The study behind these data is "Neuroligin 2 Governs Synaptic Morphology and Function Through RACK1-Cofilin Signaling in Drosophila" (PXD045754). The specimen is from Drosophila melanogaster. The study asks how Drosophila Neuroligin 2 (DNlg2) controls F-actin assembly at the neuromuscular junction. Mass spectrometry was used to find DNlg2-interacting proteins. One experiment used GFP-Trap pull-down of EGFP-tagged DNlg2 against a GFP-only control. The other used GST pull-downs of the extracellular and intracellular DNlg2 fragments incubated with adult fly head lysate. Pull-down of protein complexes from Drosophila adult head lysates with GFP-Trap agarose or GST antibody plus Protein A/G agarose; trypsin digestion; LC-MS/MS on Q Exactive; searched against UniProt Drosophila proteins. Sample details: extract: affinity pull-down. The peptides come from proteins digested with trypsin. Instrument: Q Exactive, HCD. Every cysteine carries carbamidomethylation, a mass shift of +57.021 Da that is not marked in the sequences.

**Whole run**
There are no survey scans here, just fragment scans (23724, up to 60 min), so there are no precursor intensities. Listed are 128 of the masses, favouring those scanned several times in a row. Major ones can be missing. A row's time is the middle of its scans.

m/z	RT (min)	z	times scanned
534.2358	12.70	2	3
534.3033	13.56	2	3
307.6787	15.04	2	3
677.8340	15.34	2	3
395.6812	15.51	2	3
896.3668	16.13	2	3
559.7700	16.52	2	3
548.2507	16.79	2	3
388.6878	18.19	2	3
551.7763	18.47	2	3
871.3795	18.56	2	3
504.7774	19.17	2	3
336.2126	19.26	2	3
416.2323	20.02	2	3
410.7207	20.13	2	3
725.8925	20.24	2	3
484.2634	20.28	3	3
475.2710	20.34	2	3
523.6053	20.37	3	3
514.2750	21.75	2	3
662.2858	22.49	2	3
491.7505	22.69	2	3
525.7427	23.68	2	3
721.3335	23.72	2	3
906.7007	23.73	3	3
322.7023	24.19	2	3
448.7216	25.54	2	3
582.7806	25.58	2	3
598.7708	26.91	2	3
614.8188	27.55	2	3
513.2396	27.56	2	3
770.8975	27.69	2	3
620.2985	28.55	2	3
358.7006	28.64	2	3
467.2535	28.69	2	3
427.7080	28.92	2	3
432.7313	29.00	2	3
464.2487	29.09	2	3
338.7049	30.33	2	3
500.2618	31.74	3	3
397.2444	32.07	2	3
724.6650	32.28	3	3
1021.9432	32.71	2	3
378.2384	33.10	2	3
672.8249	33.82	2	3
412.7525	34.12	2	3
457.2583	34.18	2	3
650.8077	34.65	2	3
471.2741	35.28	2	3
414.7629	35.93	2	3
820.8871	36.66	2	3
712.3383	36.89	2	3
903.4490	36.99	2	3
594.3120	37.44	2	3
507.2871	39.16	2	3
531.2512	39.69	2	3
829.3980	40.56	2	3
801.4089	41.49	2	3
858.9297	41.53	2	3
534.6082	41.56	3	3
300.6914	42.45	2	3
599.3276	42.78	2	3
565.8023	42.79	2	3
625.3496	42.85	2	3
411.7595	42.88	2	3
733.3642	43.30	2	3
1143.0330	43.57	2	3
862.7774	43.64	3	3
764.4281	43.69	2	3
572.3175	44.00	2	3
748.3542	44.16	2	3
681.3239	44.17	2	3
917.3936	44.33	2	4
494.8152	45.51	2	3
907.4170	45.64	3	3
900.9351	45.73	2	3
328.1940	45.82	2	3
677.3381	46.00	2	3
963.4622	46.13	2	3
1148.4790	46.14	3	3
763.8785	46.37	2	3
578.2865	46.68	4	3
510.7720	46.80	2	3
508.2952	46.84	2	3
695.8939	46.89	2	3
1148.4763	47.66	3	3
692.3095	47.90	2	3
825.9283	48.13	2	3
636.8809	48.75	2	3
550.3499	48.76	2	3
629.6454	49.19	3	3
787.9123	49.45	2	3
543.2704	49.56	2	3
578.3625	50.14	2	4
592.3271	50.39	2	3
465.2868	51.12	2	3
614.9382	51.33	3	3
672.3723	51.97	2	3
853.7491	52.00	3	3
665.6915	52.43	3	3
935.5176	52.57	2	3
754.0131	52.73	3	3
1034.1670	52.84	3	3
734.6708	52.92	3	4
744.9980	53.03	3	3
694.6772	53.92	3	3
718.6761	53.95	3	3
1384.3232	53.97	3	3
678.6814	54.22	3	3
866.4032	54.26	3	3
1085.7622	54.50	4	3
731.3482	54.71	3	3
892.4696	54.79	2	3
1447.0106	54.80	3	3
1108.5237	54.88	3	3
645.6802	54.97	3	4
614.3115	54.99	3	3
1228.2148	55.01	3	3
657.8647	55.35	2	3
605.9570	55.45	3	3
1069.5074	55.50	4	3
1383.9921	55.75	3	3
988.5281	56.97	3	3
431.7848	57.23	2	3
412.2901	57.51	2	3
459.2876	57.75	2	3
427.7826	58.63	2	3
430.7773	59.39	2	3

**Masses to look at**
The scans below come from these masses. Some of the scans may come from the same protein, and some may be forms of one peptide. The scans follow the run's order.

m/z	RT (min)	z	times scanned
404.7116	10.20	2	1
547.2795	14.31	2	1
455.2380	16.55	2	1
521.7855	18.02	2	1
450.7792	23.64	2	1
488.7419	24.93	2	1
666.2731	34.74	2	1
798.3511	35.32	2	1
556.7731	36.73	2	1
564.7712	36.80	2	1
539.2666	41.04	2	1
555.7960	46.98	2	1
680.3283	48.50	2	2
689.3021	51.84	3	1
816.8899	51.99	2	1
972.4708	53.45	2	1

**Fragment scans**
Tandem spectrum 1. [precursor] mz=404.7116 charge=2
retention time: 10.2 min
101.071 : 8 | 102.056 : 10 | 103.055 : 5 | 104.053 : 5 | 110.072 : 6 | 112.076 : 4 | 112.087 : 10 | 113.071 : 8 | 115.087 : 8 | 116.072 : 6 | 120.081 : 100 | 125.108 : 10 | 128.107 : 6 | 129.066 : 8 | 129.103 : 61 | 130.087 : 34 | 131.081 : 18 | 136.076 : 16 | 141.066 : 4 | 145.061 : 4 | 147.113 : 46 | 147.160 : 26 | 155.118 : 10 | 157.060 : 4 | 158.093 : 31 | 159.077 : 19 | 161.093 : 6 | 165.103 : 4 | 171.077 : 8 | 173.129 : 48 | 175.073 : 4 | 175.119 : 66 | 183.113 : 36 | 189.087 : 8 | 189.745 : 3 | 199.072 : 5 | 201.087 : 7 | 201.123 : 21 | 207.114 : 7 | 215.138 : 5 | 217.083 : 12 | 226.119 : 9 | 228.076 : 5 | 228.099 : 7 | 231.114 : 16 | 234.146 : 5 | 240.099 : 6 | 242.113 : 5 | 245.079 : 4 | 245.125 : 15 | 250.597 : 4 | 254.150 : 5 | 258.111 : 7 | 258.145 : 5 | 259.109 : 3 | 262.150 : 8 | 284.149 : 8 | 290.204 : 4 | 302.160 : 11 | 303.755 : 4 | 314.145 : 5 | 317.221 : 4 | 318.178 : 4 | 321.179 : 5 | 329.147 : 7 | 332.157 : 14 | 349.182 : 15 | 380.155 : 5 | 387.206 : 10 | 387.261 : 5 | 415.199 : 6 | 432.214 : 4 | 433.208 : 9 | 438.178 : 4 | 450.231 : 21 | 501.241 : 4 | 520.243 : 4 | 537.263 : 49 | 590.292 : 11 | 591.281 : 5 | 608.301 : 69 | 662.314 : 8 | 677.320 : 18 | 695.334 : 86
Peptide call: LSASTSSR 99%
Source protein: Crystallin, isoform A (Crys, Q9VKE2)
Annotated peaks:
  175.119 y1
  262.150 y2
  349.182 y3
  450.231 y4
  537.263 y5
  608.301 y6
  695.334 y7
  201.123 b2
  158.093 y1-NH3
  245.125 y2-NH3
  332.157 y3-NH3
  433.208 y4-NH3
  590.292 y6-H2O
  677.320 y7-H2O
  183.113 b2-H2O
  254.150 b3-H2O
  173.129 a2
  131.081 int. SA-CO
  141.066 int. SA-H2O
  157.060 int. SS-H2O
  159.077 int. SA
  161.093 int. ST-CO
  171.077 int. ST-H2O
  175.073 int. SS
  189.087 int. ST
  112.087 imm. R-NH3

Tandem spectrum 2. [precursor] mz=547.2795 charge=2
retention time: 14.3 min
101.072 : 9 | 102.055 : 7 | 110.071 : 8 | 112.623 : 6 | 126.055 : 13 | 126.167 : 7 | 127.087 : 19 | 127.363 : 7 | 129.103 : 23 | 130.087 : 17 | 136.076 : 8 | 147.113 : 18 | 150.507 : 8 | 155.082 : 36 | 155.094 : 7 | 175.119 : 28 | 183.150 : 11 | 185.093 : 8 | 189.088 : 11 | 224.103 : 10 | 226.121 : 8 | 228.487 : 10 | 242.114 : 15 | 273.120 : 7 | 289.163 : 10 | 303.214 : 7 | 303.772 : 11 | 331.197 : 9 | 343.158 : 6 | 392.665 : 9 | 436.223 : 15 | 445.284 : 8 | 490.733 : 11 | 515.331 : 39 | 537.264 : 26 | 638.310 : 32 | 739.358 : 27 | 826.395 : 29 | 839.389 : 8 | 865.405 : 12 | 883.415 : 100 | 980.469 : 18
Peptide call: LPGSTTTSSSR 99%
Source protein: a variant or close relative of Crystallin, isoform A (Crys, Q9VKE2)
Annotated peaks:
  175.119 y1
  436.223 y4
  537.264 y5
  638.310 y6
  739.358 y7
  826.395 y8
  883.415 y9
  980.469 y10
  490.733 y10++
  865.405 y9-H2O
  183.150 a2
  127.087 int. PG-CO
  155.082 int. PG
  189.088 int. ST
  224.103 int. PGS-H2O
  242.114 int. PGS

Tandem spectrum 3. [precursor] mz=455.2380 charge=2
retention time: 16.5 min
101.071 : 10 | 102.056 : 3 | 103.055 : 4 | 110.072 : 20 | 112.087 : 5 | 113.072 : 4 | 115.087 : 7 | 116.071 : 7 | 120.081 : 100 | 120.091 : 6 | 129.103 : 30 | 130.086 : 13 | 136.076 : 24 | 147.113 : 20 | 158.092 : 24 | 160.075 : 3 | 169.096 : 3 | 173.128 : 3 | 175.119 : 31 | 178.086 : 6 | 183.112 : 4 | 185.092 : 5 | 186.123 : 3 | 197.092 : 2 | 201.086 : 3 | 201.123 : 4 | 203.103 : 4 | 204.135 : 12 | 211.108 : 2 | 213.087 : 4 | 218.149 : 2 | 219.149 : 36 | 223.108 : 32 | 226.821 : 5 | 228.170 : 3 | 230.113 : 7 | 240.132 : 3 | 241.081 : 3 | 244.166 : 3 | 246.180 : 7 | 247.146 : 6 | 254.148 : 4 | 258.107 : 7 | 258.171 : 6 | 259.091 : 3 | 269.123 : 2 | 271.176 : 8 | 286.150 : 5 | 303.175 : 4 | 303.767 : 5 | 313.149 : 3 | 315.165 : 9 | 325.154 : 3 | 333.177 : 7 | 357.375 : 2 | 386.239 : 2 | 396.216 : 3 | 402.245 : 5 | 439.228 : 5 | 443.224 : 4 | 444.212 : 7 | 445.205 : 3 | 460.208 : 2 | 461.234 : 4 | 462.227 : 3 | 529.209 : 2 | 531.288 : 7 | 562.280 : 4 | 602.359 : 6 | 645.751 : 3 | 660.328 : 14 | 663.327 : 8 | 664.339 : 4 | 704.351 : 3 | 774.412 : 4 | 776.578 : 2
Peptide call: FVTTQEGK 99%
Source protein: Ras-like GTP-binding protein RhoL (RhoL, Q24192)
Annotated peaks:
  147.113 y1
  204.135 y2
  333.177 y3
  461.234 y4
  562.280 y5
  663.327 y6
  247.146 b2
  129.103 y1-H2O
  130.086 y1-NH3
  186.123 y2-H2O
  315.165 y3-H2O
  443.224 y4-H2O
  444.212 y4-NH3
  219.149 a2
  460.208 int. TTQE
  101.071 imm. Q
  102.056 imm. E
  120.081 imm. F

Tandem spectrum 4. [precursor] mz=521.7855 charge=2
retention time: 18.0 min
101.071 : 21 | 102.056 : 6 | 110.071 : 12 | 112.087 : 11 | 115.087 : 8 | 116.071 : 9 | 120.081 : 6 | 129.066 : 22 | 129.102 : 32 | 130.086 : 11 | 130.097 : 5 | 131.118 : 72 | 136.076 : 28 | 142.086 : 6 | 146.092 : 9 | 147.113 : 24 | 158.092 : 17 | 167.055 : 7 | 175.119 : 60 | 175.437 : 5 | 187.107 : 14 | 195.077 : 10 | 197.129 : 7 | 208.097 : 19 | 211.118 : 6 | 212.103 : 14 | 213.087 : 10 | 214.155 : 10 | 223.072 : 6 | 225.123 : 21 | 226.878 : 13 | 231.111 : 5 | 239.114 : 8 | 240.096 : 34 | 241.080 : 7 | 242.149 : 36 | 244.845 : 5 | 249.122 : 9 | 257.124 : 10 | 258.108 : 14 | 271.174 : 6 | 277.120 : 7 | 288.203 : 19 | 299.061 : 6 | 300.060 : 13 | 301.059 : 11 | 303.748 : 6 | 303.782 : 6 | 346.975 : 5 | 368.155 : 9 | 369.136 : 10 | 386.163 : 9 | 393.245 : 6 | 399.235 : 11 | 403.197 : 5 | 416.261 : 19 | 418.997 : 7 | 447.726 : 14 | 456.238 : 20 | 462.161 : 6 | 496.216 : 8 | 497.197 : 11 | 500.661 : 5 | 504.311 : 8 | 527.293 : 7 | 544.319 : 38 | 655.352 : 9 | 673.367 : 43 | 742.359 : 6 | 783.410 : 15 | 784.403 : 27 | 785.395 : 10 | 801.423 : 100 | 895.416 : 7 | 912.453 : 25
Peptide call: LQQEQQLR 99%
Source protein: Crystallin, isoform A (Crys, Q9VKE2)
Annotated peaks:
  175.119 y1
  288.203 y2
  416.261 y3
  544.319 y4
  673.367 y5
  801.423 y6
  242.149 b2
  158.092 y1-NH3
  271.174 y2-NH3
  399.235 y3-NH3
  527.293 y4-NH3
  655.352 y5-H2O
  783.410 y6-H2O
  784.403 y6-NH3
  912.453 y7-NH3
  456.238 y7-H2O++
  225.123 b2-NH3
  214.155 a2
  240.096 int. QE-H2O
  257.124 int. QQ
  258.108 int. QE
  101.071 imm. Q
  102.056 imm. E
  112.087 imm. R-NH3

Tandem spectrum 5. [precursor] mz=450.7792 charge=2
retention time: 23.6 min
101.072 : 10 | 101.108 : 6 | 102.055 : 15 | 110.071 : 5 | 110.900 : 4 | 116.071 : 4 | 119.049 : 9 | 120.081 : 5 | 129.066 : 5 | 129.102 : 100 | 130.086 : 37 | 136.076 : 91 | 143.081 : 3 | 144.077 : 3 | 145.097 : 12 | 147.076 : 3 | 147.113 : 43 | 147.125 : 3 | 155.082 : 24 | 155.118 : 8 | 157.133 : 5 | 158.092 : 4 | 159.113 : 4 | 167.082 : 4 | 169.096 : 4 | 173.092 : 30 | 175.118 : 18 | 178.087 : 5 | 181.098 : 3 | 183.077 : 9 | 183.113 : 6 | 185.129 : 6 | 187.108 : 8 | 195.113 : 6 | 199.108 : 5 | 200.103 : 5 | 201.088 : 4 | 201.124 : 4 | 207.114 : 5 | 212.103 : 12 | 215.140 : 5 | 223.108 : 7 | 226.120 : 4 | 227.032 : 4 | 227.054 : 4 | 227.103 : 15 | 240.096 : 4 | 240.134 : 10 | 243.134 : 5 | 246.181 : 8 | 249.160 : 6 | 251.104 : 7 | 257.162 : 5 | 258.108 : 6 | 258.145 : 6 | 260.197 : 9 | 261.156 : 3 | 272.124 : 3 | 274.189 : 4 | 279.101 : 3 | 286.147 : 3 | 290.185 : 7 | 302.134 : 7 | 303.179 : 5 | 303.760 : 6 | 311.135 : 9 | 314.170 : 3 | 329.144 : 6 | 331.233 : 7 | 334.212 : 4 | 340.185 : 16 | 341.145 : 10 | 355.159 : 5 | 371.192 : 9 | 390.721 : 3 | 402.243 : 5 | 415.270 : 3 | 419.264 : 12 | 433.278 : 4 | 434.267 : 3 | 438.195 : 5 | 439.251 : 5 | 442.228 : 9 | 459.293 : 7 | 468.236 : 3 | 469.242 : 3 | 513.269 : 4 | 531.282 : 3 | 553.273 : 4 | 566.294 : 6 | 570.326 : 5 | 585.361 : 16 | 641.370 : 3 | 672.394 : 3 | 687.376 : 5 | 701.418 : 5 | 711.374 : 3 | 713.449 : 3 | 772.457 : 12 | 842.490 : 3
Peptide call: KALEQALK 99%
Source protein: Multifunctional fusion protein (P5CDh1, Q8T3P0)
Annotated peaks:
  147.113 y1
  260.197 y2
  331.233 y3
  459.293 y4
  701.418 y6
  772.457 y7
  570.326 b5
  641.370 b6
  129.102 y1-H2O
  130.086 y1-NH3
  183.113 b2-NH3
  101.108 a1
  101.072 imm. Q
  102.055 imm. E
Likely also present: DVGVEVQR (2+), giving y1 175.118, b3 272.124, y2 303.179, b4 371.192, y3 402.243, y6 687.376

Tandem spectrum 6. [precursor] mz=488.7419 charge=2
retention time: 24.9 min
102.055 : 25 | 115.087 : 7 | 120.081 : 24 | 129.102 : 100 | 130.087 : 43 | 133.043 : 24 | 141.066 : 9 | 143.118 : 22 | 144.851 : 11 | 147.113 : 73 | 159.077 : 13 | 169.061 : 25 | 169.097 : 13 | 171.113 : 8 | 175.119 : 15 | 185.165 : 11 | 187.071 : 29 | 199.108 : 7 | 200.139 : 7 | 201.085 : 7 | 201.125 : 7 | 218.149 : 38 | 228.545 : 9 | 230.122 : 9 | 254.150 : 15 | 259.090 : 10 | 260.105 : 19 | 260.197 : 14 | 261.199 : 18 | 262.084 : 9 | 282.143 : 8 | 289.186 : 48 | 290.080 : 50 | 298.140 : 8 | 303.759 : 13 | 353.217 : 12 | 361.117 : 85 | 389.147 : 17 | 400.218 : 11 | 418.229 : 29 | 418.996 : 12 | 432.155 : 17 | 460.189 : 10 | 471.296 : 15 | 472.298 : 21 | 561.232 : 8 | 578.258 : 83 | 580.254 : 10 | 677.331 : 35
Peptide call: EGLVCEAAK 99%
Source protein: Multifunctional fusion protein (P5CDh1, Q8T3P0)
Annotated peaks:
  147.113 y1
  218.149 y2
  289.186 y3
  418.229 y4
  578.258 y5
  677.331 y6
  187.071 b2
  129.102 y1-H2O
  130.087 y1-NH3
  200.139 y2-H2O
  201.125 y2-NH3
  400.218 y4-H2O
  561.232 y5-NH3
  169.061 b2-H2O
  282.143 b3-H2O
  102.055 a1
  159.077 a2
  143.118 int. GL-CO
  171.113 int. GL
  201.085 int. EA
  260.105 int. VC
  262.084 int. CE-CO
  290.080 int. CE
  361.117 int. CEA
  389.147 int. VCE
  432.155 int. CEAA
  133.043 imm. C(cam)

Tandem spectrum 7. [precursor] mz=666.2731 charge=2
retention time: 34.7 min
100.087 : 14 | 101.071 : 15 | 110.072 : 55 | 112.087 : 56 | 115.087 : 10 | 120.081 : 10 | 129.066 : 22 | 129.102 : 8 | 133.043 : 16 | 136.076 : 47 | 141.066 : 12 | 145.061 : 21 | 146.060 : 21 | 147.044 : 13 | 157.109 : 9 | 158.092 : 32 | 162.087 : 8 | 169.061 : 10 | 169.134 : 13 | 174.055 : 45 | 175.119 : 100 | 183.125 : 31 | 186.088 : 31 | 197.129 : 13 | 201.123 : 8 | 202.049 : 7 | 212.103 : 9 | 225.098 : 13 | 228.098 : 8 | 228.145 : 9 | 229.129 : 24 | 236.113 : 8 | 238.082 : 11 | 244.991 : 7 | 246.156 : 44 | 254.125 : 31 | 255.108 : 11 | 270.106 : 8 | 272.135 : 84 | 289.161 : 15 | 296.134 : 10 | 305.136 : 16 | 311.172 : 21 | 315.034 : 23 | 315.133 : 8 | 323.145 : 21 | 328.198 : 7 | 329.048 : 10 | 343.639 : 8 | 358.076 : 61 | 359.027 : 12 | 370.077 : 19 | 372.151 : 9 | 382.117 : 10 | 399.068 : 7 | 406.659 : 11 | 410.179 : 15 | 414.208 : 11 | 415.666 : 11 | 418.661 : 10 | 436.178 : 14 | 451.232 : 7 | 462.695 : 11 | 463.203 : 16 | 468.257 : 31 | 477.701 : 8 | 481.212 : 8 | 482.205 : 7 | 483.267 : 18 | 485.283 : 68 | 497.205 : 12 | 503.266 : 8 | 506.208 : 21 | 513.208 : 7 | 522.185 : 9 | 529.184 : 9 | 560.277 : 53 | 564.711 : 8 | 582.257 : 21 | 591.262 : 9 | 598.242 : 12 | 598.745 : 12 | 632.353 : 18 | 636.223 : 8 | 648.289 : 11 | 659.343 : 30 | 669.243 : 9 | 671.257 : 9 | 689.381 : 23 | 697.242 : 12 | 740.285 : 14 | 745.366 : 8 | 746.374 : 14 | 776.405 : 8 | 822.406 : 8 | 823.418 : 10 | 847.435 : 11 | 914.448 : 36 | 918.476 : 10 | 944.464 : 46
Peptide call: none found

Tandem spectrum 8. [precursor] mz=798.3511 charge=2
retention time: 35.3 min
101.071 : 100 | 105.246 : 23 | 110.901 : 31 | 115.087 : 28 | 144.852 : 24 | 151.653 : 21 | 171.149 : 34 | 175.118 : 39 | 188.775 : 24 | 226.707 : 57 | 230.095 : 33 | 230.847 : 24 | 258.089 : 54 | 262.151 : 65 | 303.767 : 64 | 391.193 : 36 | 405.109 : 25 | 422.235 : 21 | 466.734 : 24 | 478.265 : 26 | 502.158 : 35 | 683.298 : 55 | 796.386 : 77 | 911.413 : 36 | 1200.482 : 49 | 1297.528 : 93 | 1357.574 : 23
Peptide call: IGQPCEDIYEESR 99%
Source protein: Adipocyte plasma membrane-associated protein Hemomucin (Hmu, Q9VB46)
Annotated peaks:
  175.118 y1
  262.151 y2
  391.193 y3
  683.298 y5
  796.386 y6
  911.413 y7
  1200.482 y9
  1297.528 y10
  230.095 int. PC-CO
  258.089 int. PC
  405.109 int. CED
  502.158 int. PCED
  101.071 imm. Q

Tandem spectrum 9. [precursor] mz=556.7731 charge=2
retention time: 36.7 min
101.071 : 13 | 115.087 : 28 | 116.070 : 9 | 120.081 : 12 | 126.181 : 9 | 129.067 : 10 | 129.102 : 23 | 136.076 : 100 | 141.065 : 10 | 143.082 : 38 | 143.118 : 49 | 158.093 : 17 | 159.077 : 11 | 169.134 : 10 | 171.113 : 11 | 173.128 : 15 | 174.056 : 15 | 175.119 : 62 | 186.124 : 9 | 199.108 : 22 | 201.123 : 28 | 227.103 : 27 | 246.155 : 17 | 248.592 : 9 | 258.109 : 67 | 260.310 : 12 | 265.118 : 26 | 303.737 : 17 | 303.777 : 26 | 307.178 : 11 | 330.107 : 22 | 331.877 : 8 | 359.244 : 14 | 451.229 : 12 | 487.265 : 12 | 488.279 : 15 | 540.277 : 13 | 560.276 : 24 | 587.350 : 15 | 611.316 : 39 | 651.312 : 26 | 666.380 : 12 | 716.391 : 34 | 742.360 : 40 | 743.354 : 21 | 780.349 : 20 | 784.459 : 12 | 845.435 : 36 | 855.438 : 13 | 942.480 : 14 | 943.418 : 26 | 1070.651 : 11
Peptide call: AADLMATTYR 99%
Source protein: Multifunctional fusion protein (P5CDh1, Q8T3P0)
Annotated peaks:
  175.119 y1
  540.277 y4
  611.316 y5
  742.360 y6
  855.438 y7
  143.082 b2
  258.109 b3
  158.093 y1-NH3
  115.087 a2
  136.076 imm. Y

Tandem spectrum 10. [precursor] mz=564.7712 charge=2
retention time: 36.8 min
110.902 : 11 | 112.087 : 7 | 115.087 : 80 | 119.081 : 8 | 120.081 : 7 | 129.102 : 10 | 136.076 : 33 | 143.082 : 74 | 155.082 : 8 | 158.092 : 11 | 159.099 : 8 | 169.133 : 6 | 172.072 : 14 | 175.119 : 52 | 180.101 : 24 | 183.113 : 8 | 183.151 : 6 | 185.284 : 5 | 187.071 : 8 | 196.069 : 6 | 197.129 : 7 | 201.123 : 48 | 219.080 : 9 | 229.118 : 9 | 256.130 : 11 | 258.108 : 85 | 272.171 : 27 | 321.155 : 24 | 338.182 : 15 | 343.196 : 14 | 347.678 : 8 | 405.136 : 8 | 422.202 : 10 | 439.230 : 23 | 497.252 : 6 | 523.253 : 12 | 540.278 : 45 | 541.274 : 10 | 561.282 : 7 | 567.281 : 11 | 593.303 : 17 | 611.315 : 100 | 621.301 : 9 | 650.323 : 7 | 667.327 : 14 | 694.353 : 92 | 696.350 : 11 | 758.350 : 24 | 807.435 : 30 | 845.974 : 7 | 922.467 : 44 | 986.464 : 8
Compared with scan 9, this peptide measures about 16.00 Da heavier. The peaks in common include scan 9's b2, b3, y1, y4 and y5. Shifted by that mass: that scan's y6 to 758.350.
Peptide call: AADLM(ox)ATTYR 99%
Source protein: Multifunctional fusion protein (P5CDh1, Q8T3P0)
Annotated peaks:
  175.119 y1
  338.182 y2
  439.230 y3
  540.278 y4
  611.315 y5
  758.350 y6
  986.464 y8
  143.082 b2
  258.108 b3
  158.092 y1-NH3
  321.155 y2-NH3
  422.202 y3-NH3
  523.253 y4-NH3
  593.303 y5-H2O
  694.353 y6-CH4SO
  807.435 y7-CH4SO
  922.467 y8-CH4SO
  115.087 a2
  187.071 int. AD
  201.123 int. DL-CO
  219.080 int. M(ox)A
  229.118 int. DL
  112.087 imm. R-NH3
  136.076 imm. Y

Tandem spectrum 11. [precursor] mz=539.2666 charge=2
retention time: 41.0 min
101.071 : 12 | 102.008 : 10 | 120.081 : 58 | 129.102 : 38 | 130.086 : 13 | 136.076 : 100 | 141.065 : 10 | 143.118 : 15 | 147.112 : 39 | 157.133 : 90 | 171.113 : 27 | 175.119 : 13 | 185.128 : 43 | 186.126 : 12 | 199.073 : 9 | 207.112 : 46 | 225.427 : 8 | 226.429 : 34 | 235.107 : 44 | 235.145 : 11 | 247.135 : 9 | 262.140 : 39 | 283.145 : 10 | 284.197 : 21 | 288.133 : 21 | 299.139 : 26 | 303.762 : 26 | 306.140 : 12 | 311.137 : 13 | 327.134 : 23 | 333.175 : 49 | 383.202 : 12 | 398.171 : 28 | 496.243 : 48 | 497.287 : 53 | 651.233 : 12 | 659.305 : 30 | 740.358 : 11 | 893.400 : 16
Peptide call: LASFYYADK 99%
Source protein: Multifunctional fusion protein (P5CDh1, Q8T3P0)
Annotated peaks:
  147.112 y1
  262.140 y2
  333.175 y3
  496.243 y4
  659.305 y5
  893.400 y7
  185.128 b2
  129.102 y1-H2O
  130.086 y1-NH3
  157.133 a2
  207.112 int. SF-CO
  235.107 int. SF
  283.145 int. FY-CO
  299.139 int. YY-CO
  311.137 int. FY
  327.134 int. YY
  398.171 int. SFY
  120.081 imm. F
  136.076 imm. Y

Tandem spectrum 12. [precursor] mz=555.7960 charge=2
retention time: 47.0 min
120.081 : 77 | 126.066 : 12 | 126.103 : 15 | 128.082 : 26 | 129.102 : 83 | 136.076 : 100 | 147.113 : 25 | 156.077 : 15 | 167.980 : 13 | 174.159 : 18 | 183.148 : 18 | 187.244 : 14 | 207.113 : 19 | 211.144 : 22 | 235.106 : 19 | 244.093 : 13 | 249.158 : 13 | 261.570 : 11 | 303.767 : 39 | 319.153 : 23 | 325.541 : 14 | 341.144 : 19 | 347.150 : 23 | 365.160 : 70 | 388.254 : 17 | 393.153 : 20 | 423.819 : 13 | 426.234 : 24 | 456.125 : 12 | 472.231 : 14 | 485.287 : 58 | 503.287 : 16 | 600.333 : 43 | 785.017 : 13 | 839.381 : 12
Peptide call: none found

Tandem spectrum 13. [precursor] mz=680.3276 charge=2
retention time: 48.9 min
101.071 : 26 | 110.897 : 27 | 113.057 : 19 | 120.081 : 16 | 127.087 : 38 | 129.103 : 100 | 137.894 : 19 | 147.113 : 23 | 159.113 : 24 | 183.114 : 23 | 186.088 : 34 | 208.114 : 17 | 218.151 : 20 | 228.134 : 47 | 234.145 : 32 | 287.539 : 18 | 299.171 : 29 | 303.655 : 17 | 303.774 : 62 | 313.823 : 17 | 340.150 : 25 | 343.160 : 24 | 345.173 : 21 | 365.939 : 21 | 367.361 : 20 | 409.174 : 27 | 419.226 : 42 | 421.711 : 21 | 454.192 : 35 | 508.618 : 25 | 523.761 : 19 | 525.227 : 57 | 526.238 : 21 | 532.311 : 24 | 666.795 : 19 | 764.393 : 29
Peptide call: (pyro)-QDLNAATMLGQSK 90%
Source protein: Multifunctional fusion protein (P5CDh1, Q8T3P0)
Annotated peaks:
  147.113 y1
  234.145 y2
  419.226 y4
  532.311 y5
  764.393 y7
  340.150 b3
  454.192 b4
  525.227 b5
  129.103 y1-H2O
  345.173 y3-NH3
  299.171 int. LNA
  343.160 int. DLN
  101.071 imm. Q

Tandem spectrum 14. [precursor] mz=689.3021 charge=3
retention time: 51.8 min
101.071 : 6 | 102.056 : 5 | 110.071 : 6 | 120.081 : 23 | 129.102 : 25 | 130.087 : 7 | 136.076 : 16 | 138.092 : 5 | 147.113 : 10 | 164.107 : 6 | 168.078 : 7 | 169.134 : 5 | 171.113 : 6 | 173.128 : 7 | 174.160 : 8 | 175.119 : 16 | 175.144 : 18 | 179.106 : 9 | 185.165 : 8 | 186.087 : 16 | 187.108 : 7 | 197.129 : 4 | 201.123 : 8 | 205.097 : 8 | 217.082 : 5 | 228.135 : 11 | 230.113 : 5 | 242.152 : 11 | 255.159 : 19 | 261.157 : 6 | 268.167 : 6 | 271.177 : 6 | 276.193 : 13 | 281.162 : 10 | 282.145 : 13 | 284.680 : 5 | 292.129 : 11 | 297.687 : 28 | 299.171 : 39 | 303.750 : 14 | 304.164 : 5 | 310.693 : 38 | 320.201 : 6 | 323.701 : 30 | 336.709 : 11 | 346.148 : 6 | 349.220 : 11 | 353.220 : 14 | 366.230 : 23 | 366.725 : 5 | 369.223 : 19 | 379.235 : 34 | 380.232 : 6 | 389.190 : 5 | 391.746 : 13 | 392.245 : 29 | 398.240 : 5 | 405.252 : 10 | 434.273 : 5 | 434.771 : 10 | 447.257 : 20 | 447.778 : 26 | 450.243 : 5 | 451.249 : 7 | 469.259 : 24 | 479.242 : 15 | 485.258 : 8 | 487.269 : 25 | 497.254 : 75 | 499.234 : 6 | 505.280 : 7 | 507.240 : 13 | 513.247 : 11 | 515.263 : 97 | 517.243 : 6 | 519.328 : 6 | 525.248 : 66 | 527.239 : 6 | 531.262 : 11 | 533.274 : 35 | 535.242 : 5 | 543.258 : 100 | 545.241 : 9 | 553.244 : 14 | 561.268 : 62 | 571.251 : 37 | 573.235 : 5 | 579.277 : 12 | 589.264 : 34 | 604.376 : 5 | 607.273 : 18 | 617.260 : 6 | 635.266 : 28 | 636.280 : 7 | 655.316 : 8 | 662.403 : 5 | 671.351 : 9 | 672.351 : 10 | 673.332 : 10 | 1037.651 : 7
Peptide call: no confident match

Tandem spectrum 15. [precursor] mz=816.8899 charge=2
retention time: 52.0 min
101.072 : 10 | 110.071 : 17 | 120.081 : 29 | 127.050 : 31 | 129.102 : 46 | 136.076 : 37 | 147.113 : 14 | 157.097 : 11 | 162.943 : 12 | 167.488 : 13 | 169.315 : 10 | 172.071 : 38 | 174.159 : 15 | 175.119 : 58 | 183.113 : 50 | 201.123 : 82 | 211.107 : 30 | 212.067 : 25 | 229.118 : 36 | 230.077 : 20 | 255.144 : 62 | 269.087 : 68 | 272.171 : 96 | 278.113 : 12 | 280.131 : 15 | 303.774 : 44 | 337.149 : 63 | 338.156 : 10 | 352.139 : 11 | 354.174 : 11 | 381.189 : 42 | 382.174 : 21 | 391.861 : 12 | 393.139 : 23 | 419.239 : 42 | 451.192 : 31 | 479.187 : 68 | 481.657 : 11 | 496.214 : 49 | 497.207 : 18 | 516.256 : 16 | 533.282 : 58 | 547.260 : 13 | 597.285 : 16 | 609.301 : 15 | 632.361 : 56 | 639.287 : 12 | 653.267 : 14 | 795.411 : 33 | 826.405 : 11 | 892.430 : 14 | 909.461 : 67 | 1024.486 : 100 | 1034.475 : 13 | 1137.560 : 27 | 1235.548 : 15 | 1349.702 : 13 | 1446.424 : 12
Peptide call: (pyro)-QVGNNIDNYVNFPR 99%
Source protein: Multifunctional fusion protein (P5CDh1, Q8T3P0)
Annotated peaks:
  175.119 y1
  272.171 y2
  419.239 y3
  533.282 y4
  632.361 y5
  795.411 y6
  909.461 y7
  1024.486 y8
  1137.560 y9
  211.107 b2
  382.174 b4
  496.214 b5
  609.301 b6
  255.144 y2-NH3
  516.256 y4-NH3
  892.430 y7-NH3
  479.187 b5-NH3
  183.113 a2
  354.174 a4
  129.102 int. VG-CO
  157.097 int. VG
  172.071 int. GN
  201.123 int. ID-CO
  229.118 int. ID
  230.077 int. DN
  278.113 int. NY
  393.139 int. DNY
  101.072 imm. Q
  120.081 imm. F
  136.076 imm. Y

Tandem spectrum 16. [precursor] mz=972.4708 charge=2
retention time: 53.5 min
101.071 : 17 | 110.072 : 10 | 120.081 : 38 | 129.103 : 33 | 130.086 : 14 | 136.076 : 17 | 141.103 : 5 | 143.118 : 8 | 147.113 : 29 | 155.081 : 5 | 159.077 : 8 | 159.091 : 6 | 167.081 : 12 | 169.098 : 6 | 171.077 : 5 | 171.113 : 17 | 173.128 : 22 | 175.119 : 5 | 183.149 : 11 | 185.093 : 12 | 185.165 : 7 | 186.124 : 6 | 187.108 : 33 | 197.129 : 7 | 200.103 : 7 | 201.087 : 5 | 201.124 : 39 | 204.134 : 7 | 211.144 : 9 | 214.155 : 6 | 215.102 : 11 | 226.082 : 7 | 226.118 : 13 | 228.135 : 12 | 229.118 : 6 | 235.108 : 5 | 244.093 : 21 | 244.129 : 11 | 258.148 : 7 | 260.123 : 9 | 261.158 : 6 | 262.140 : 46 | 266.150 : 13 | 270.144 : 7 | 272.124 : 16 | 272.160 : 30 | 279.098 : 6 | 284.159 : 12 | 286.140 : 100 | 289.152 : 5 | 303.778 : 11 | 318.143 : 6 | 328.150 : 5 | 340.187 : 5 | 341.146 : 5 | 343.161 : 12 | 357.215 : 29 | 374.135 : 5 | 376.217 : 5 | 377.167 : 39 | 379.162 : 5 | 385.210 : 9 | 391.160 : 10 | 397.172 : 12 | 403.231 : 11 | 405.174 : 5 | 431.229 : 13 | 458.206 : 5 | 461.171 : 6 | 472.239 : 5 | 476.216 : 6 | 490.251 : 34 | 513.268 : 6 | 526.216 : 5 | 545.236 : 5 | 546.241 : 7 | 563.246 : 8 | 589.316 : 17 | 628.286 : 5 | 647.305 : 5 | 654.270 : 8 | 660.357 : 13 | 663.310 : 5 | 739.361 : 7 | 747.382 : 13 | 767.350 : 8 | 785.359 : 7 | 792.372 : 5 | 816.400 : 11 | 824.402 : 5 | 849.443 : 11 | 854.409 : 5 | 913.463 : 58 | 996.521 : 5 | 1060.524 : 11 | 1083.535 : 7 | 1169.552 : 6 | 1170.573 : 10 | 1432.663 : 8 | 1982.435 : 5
Peptide call: IGDVQDFSSFTSAVIDDK 90%
Source protein: Multifunctional fusion protein (P5CDh1, Q8T3P0)
Annotated peaks:
  147.113 y1
  262.140 y2
  377.167 y3
  490.251 y4
  589.316 y5
  660.357 y6
  747.382 y7
  171.113 b2
  286.140 b3
  385.210 b4
  513.268 b5
  129.103 y1-H2O
  130.086 y1-NH3
  244.129 y2-H2O
  472.239 y4-H2O
  143.118 a2
  258.148 a3
  357.215 a4
  260.123 int. TSA
  272.124 int. GDV
  343.161 int. DVQ
  391.160 int. QDF
  101.071 imm. Q
  120.081 imm. F

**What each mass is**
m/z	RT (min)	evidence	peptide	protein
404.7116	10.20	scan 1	LSASTSSR	Crys
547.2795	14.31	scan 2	LPGSTTTSSSR	a variant or close relative of Crys
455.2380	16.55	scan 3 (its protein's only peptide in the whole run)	FVTTQEGK	RhoL (rests on one peptide)
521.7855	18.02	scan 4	LQQEQQLR	Crys
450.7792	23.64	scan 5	KALEQALK	P5CDh1
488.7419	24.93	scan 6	EGLVCEAAK	P5CDh1
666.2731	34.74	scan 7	unassigned	-
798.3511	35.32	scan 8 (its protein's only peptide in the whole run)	IGQPCEDIYEESR	Hmu (rests on one peptide)
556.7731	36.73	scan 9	AADLMATTYR	P5CDh1
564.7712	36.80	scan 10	AADLM(ox)ATTYR	P5CDh1
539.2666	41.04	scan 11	LASFYYADK	P5CDh1
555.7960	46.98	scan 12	unassigned	-
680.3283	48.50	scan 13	(pyro)-QDLNAATMLGQSK	P5CDh1
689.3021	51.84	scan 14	unassigned	-
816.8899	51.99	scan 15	(pyro)-QVGNNIDNYVNFPR	P5CDh1
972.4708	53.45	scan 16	IGDVQDFSSFTSAVIDDK	P5CDh1

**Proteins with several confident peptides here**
- Scans 1, 2 and 4: 3 peptides of Crystallin, isoform A (Crys, Q9VKE2) or of its close relatives.
- Scans 5, 6, 9, 10, 11, 13, 15 and 16: 7 peptides of Multifunctional fusion protein (P5CDh1, Q8T3P0). These scans cover residues 57-64, 100-108, 140-162, 308-321, 377-385 and 388-405 of its 574 residues.